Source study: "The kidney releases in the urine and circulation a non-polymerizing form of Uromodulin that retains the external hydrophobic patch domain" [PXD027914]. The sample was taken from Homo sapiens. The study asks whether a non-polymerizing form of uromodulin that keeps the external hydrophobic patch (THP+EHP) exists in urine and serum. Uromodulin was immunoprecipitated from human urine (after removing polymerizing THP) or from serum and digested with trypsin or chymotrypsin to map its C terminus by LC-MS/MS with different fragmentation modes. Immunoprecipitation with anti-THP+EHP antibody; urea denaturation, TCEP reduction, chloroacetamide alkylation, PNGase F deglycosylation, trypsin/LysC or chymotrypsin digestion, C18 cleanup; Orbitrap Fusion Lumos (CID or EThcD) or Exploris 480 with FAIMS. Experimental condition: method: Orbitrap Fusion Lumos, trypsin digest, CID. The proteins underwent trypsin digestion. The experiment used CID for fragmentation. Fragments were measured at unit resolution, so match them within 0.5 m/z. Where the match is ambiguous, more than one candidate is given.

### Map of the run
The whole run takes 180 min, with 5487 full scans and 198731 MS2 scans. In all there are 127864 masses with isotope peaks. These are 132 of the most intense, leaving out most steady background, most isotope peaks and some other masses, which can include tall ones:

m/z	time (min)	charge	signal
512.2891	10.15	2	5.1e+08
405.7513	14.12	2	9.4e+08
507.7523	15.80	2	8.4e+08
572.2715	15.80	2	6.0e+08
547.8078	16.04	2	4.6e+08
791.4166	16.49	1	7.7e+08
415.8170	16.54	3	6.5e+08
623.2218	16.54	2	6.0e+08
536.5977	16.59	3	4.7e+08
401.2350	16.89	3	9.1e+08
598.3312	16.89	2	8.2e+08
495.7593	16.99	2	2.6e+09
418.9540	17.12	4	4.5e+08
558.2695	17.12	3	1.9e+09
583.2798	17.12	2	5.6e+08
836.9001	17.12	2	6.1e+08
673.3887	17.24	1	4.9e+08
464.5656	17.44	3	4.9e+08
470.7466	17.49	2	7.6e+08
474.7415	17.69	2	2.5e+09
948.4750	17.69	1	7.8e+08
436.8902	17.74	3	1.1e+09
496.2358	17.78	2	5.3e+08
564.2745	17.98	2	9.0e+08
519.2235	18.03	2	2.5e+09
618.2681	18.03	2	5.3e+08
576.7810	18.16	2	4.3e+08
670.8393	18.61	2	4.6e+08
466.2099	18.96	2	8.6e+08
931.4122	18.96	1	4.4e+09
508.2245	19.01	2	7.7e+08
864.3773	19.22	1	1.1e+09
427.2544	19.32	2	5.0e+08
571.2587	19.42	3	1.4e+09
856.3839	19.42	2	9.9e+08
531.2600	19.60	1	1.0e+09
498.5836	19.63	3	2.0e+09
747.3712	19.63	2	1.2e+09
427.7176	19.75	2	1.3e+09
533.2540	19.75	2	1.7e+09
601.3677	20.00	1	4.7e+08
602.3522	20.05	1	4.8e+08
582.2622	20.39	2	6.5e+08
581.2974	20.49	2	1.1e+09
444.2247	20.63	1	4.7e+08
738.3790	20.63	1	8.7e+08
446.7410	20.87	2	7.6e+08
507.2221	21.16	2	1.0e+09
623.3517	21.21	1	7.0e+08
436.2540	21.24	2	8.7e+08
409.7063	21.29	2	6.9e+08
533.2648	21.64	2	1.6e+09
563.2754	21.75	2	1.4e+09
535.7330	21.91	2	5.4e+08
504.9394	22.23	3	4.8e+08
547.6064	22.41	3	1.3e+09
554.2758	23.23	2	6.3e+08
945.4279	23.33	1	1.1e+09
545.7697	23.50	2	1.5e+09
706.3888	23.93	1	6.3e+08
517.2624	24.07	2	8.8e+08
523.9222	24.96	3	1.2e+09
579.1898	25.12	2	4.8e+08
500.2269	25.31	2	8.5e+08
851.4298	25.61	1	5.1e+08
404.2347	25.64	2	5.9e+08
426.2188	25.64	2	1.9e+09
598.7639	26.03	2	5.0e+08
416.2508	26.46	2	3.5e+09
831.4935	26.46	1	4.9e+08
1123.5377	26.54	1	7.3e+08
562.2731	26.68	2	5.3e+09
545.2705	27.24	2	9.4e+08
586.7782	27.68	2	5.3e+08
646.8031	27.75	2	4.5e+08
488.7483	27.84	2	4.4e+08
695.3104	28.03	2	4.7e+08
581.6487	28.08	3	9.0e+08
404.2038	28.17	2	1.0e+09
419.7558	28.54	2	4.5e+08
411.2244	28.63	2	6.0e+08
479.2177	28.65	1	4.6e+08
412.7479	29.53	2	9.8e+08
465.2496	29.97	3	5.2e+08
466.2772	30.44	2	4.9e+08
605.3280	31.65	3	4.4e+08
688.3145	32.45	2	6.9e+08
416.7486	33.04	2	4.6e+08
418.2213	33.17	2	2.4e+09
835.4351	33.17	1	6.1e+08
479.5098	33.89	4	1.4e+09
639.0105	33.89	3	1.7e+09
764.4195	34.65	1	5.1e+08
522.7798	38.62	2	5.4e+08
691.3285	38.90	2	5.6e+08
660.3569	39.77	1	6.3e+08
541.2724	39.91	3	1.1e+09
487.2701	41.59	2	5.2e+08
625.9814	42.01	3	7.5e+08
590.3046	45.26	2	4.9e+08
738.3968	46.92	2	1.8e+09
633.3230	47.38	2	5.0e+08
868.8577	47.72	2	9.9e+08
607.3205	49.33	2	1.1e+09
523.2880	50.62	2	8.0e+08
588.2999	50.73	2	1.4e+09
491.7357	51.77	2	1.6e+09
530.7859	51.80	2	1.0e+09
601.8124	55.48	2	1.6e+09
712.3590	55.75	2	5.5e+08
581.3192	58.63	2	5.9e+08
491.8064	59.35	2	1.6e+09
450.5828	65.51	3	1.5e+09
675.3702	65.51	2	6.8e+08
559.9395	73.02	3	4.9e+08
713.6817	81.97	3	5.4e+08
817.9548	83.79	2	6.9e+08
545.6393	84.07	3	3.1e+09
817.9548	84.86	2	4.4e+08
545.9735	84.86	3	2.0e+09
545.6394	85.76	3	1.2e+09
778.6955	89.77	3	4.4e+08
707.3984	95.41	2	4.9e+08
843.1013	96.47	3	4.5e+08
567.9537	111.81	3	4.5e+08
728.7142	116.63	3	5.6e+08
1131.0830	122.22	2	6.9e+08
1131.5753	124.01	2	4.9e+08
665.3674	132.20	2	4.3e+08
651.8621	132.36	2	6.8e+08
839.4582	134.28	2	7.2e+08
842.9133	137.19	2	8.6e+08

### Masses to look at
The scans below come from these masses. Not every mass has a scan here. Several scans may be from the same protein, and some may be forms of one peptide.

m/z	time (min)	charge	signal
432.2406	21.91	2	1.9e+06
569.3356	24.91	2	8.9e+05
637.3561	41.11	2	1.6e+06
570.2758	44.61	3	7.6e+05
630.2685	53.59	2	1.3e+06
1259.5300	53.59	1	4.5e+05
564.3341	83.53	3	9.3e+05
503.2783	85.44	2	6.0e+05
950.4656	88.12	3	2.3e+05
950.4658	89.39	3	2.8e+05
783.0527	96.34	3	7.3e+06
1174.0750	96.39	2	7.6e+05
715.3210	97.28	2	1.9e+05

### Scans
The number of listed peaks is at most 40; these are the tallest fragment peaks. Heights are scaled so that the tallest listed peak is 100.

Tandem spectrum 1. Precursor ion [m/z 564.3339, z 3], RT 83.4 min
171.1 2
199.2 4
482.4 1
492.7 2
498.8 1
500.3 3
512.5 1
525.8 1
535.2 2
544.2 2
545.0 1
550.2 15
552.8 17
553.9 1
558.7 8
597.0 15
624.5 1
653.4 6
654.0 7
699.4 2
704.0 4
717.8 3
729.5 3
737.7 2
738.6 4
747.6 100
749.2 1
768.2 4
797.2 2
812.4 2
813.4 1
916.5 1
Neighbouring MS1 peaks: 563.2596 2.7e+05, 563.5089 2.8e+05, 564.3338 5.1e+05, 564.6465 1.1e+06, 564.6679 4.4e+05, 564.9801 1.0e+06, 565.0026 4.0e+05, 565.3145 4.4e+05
Peak annotations: 699.4 (y(6)), 812.4 (y(7) +L), 653.4 (y(12)^2), 717.8 (y(13)^2 +K), 768.2 (y(14)^2 +T), 813.4 (y(7) isotope)
Top candidate: (+43.01)-ITKPALLVLNHETAK (prob. 35%) or anything else (prob. 65%)
Protein: Cholesteryl ester transfer protein (CETP, P11597), if the peptide is right

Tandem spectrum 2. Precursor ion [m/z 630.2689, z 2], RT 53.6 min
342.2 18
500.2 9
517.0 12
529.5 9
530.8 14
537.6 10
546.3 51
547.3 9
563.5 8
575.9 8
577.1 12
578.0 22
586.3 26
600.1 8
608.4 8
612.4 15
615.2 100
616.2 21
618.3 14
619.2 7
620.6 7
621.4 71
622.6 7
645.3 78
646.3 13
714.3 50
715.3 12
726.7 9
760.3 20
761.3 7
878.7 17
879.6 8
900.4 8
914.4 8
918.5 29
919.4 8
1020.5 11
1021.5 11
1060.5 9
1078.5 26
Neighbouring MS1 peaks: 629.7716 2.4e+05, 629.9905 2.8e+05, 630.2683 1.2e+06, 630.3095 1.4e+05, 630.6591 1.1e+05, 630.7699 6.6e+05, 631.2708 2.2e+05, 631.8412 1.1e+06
Peak annotations: 342.2 (y(2) +C(+57.02)Y), 500.2 (y(4) +GT), 615.2 (y(5) +D), 714.3 (y(6) +V), 914.4 (y(8) +AE), 546.3 (b(5)), 645.3 (b(6) +V), 760.3 (b(7) +D), 918.5 (b(9) +GT), 1078.5 (b(10) +C(+57.02)), 900.4 (b(9)-H2O), 1060.5 (b(10)-H2O), 621.4 (precursor-H2O^2), 547.3 (b(5) isotope), 616.2 (y(5) isotope), 646.3 (b(6) isotope), 715.3 (y(6) isotope), 761.3 (b(7) isotope), 919.4 (b(9) isotope)
Top candidate: VVM(+15.99)AEVDGTC(+57.02)Y (prob. 99%)
Protein: Isoform 1 of Immunoglobulin heavy constant alpha 1 (IGHA1, P01876-1)

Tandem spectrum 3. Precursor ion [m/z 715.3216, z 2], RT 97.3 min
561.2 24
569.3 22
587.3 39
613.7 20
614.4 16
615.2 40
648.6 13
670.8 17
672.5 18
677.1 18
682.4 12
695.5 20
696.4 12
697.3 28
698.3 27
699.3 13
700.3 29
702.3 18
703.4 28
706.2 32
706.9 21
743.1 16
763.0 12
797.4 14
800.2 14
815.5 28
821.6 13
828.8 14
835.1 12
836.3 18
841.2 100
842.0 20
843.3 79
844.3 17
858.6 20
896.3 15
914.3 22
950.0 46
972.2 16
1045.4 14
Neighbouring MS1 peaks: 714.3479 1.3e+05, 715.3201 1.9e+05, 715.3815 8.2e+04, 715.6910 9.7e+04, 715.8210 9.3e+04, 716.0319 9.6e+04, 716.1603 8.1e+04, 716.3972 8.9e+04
Relative to scan 2, this peptide measures about 170.11 Da heavier. The peaks in common include that scan's y(5) and y(8). Moved by the same mass: scan 2's b(6) to 815.5 (b(8) here).
Peak annotations: 615.2 (y(5)), 843.3 (y(7) +EV), 914.3 (y(8) +A), 1045.4 (y(9) +M), 587.3 (b(6)), 815.5 (b(8) +EV), 569.3 (b(6)-H2O), 797.4 (b(8)-H2O), 706.2 (precursor-H2O^2), 844.3 (y(7) isotope)
Top candidate: VSVVMAEVDGTC(+57.02)Y (prob. 75%) or anything else (prob. 25%)
Protein: Isoform 1 of Immunoglobulin heavy constant alpha 1 (IGHA1, P01876-1), if the peptide is right

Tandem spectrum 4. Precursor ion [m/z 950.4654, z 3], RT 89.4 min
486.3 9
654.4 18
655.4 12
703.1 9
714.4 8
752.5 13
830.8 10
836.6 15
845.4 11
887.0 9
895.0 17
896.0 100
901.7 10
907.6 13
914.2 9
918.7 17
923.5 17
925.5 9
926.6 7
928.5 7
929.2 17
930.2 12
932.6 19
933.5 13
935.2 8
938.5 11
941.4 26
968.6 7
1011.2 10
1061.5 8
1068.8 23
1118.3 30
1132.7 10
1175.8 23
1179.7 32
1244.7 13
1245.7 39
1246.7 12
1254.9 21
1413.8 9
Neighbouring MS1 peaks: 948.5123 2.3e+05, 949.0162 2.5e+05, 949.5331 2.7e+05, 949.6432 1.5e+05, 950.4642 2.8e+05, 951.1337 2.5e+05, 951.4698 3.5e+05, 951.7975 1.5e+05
Peak annotations: 714.4 (y(6)), 914.2 (y(8) +AE), 1061.5 (y(9) +M(+15.99)), 486.3 (b(4)), 703.1 (b(13)^2), 752.5 (b(14)^2 +V), 845.4 (b(16)^2 +SV), 895.0 (b(17)^2 +V), 968.6 (b(18)^2 +M(+15.99)), 1068.8 (b(20)^2 +AE), 1118.3 (b(21)^2 +V), 1175.8 (b(22)^2 +D), 1254.9 (b(24)^2 +GT), 836.6 (b(16)-H2O^2), 1245.7 (b(24)-H2O^2)
Top candidate: TIDRLAGKPTHVN(+0.98)VSVVM(+15.99)AEVDGTC(+57.02)Y (prob. 35%) or anything else (prob. 65%)
Protein: Isoform 1 of Immunoglobulin heavy constant alpha 1 (IGHA1, P01876-1), if the peptide is right

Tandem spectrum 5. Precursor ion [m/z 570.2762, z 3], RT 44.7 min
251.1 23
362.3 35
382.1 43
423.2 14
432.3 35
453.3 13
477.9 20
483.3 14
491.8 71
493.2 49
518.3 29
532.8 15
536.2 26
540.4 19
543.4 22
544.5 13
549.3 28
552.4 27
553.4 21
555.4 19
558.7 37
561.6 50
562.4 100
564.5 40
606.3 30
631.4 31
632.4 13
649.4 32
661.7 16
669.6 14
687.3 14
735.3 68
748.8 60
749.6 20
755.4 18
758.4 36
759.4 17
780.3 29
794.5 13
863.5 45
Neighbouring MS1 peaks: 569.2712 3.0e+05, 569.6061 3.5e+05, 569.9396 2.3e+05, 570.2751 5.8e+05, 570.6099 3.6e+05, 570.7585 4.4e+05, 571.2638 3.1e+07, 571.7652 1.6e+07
Peak annotations: 518.3 (y(4)), 631.4 (y(5) +L), 794.5 (y(6) +Y), 477.9 (y(7)^2 +C(+57.02)), 543.4 (b(5)), 755.4 (b(7) +PD), 564.5 (precursor-H2O^3), 632.4 (y(5) isotope)
Top candidate: VRTDAPDC(+57.02)YLSFHK (prob. 90%)
Protein: Cholesteryl ester transfer protein (CETP, P11597)

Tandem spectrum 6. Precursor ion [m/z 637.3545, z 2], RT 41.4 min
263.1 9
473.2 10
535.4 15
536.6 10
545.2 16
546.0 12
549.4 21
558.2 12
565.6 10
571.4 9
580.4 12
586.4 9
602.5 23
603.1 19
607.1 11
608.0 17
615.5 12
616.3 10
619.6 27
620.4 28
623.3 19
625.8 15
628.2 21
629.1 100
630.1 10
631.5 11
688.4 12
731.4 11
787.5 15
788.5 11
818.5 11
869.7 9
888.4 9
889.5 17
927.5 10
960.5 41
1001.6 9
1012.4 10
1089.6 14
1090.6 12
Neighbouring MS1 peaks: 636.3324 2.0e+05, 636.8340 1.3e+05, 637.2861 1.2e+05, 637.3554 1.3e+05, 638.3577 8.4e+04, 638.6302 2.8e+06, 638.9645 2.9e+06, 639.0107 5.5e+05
Peak annotations: 688.4 (y(6)), 787.5 (y(7) +V), 1089.6 (y(10) +SSQ), 586.4 (b(6)), 927.5 (b(9) +ELV), 628.2 (precursor-H2O^2), 1090.6 (y(10) isotope)
Top candidate: IASSQVELVEAK (prob. 70%) or anything else (prob. 30%)
Protein: Cholesteryl ester transfer protein (CETP, P11597), if the peptide is right

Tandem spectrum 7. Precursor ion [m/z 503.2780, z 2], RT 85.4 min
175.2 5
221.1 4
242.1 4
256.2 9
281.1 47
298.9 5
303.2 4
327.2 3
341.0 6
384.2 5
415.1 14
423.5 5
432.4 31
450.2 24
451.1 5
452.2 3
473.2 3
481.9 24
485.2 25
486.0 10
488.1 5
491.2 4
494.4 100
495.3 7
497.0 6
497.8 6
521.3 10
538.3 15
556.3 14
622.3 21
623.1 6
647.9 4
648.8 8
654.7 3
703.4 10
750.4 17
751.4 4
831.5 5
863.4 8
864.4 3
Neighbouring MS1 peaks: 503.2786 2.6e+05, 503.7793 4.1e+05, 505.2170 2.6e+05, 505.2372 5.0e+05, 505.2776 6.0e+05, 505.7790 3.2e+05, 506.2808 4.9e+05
Peak annotations: 175.2 (y(1) +R), 303.2 (y(2) +Q), 450.2 (y(3) +F), 521.3 (y(4) +A), 622.3 (y(5) +T), 750.4 (y(6) +Q), 863.4 (y(7) +I), 432.4 (y(7)^2), 256.2 (b(2) +(+43.01)-VI), 384.2 (b(3) +Q), 485.2 (b(4) +T), 556.3 (b(5) +A), 703.4 (b(6) +F), 831.5 (b(7) +Q), 538.3 (b(5)-H2O), 494.4 (precursor-H2O^2), 451.1 (y(3) isotope), 486.0 (b(4) isotope), 751.4 (y(6) isotope), 864.4 (y(7) isotope)
Top candidate: (+43.01)-VIQTAFQR (prob. 90%)
Protein: Cholesteryl ester transfer protein (CETP, P11597)

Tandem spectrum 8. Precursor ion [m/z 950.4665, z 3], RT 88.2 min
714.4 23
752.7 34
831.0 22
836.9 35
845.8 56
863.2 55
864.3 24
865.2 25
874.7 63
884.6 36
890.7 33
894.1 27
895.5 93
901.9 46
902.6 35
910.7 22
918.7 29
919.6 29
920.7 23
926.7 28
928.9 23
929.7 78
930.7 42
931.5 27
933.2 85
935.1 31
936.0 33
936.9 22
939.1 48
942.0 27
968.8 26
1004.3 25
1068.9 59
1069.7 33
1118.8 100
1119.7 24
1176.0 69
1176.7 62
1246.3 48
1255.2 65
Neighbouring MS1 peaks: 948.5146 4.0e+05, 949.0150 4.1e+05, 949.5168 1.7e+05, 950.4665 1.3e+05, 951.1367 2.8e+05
Peak annotations: nothing assigned
Top candidate: no peptide assigned

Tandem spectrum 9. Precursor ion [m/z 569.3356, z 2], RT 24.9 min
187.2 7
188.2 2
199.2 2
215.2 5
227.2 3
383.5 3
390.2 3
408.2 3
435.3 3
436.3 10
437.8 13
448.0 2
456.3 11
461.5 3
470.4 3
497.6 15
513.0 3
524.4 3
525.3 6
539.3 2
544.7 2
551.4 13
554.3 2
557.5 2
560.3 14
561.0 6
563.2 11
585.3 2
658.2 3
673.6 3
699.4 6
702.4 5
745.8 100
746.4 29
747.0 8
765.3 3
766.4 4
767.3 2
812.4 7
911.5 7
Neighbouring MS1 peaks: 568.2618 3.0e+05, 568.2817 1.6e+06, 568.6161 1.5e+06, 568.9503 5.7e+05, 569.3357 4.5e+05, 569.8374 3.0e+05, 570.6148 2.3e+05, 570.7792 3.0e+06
Peak annotations: 585.3 (y(5)), 699.4 (y(6) +N), 812.4 (y(7) +L), 911.5 (y(8) +V), 456.3 (y(8)^2), 513.0 (y(9)^2 +L), 227.2 (b(2) +LL), 199.2 (a(2)), 560.3 (precursor-H2O^2)
Top candidate: LLVLNHETAK (prob. 99%)
Protein: Cholesteryl ester transfer protein (CETP, P11597)

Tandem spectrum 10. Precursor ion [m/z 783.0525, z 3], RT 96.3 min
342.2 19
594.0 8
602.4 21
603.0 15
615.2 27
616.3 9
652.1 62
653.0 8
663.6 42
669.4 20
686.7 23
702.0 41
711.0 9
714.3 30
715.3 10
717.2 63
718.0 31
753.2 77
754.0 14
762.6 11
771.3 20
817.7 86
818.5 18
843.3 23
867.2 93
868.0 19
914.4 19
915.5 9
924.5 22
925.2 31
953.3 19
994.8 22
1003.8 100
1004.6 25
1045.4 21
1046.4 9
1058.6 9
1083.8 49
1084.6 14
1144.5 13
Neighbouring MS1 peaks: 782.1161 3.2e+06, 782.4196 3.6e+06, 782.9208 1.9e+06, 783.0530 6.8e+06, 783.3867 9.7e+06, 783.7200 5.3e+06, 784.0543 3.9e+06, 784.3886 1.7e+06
Against scan 2, this peptide measures about 1087.61 Da heavier. Shared peaks include that scan's y(2), y(5), y(6) and y(8).
Peak annotations: 342.2 (y(2) +C(+57.02)Y), 615.2 (y(5) +DGT), 714.3 (y(6) +V), 843.3 (y(7) +E), 914.4 (y(8) +A), 1045.4 (y(9) +M), 1144.5 (y(10) +V), 602.4 (b(12)^2), 652.1 (b(13)^2 +V), 753.2 (b(15)^2 +MA), 817.7 (b(16)^2 +E), 867.2 (b(17)^2 +V), 924.5 (b(18)^2 +D), 953.3 (b(19)^2 +G), 1003.8 (b(20)^2 +T), 669.4 (b(20)^3), 1083.8 (b(21)^2 +C(+57.02)), 616.3 (y(5) isotope), 715.3 (y(6) isotope), 915.5 (y(8) isotope), 1046.4 (y(9) isotope)
Top candidate: LAGKPTHVNVSVVMAEVDGTC(+57.02)Y (prob. 90%)
Protein: Isoform 1 of Immunoglobulin heavy constant alpha 1 (IGHA1, P01876-1)

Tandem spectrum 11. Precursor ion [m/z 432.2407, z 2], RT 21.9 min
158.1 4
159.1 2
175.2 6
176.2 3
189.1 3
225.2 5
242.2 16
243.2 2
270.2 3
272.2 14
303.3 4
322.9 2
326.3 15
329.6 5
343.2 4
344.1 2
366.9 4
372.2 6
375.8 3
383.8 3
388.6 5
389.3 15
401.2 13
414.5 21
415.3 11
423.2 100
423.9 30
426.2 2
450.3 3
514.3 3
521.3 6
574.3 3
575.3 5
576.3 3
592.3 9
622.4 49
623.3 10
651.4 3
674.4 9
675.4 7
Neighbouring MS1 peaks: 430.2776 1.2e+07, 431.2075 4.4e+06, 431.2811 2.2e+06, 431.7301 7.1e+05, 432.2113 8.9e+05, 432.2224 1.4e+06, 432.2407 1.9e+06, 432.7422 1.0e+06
Relative to scan 7, this peptide measures about 142.07 Da lighter. Recurring here: scan 7's y(1), y(2), y(3), y(4) and y(5). Moved by the same mass: scan 7's b(3) to 242.2 (b(2) here), b(4) to 343.2 (b(3) here).
Peak annotations: 175.2 (y(1) +R), 303.3 (y(2) +Q), 450.3 (y(3) +F), 521.3 (y(4) +A), 622.4 (y(5) +T), 375.8 (y(6)^2 +Q), 242.2 (b(2) +IQ), 343.2 (b(3) +T), 158.1 (y(1)-NH3), 225.2 (b(2)-NH3), 326.3 (b(3)-NH3), 423.2 (precursor-H2O^2), 623.3 (y(5) isotope)
Top candidate: IQTAFQR (prob. 99%)
Protein: Cholesteryl ester transfer protein (CETP, P11597)

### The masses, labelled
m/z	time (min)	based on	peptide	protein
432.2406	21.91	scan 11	IQTAFQR	CETP
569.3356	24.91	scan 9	LLVLNHETAK	CETP
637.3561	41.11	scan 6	IASSQVELVEAK (uncertain)	CETP, if the peptide is right
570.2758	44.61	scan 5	VRTDAPDC(+57.02)YLSFHK	CETP
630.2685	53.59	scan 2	VVM(+15.99)AEVDGTC(+57.02)Y	IGHA1
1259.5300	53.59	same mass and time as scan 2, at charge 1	VVM(+15.99)AEVDGTC(+57.02)Y	IGHA1
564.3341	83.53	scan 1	(+43.01)-ITKPALLVLNHETAK (only a guess)	CETP, if the peptide is right
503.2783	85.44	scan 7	(+43.01)-VIQTAFQR	CETP
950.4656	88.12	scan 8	unknown	-
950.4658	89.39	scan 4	TIDRLAGKPTHVN(+0.98)VSVVM(+15.99)AEVDGTC(+57.02)Y (only a guess)	IGHA1, if the peptide is right
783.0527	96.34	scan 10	LAGKPTHVNVSVVMAEVDGTC(+57.02)Y	IGHA1
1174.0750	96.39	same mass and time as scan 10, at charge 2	LAGKPTHVNVSVVMAEVDGTC(+57.02)Y	IGHA1
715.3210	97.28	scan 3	VSVVMAEVDGTC(+57.02)Y (uncertain)	IGHA1, if the peptide is right

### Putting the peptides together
- Scans 2 and 10: 2 peptides of Isoform 1 of Immunoglobulin heavy constant alpha 1 (IGHA1, P01876-1). These scans cover residues 332-353 of its 353 residues. Scans 3 and 4 may belong here too.
- Scans 5, 7, 9 and 11: 4 peptides of Cholesteryl ester transfer protein (CETP, P11597). These scans cover residues 37-54 and 153-166 of its 493 residues. Scans 1 and 6 may belong here too.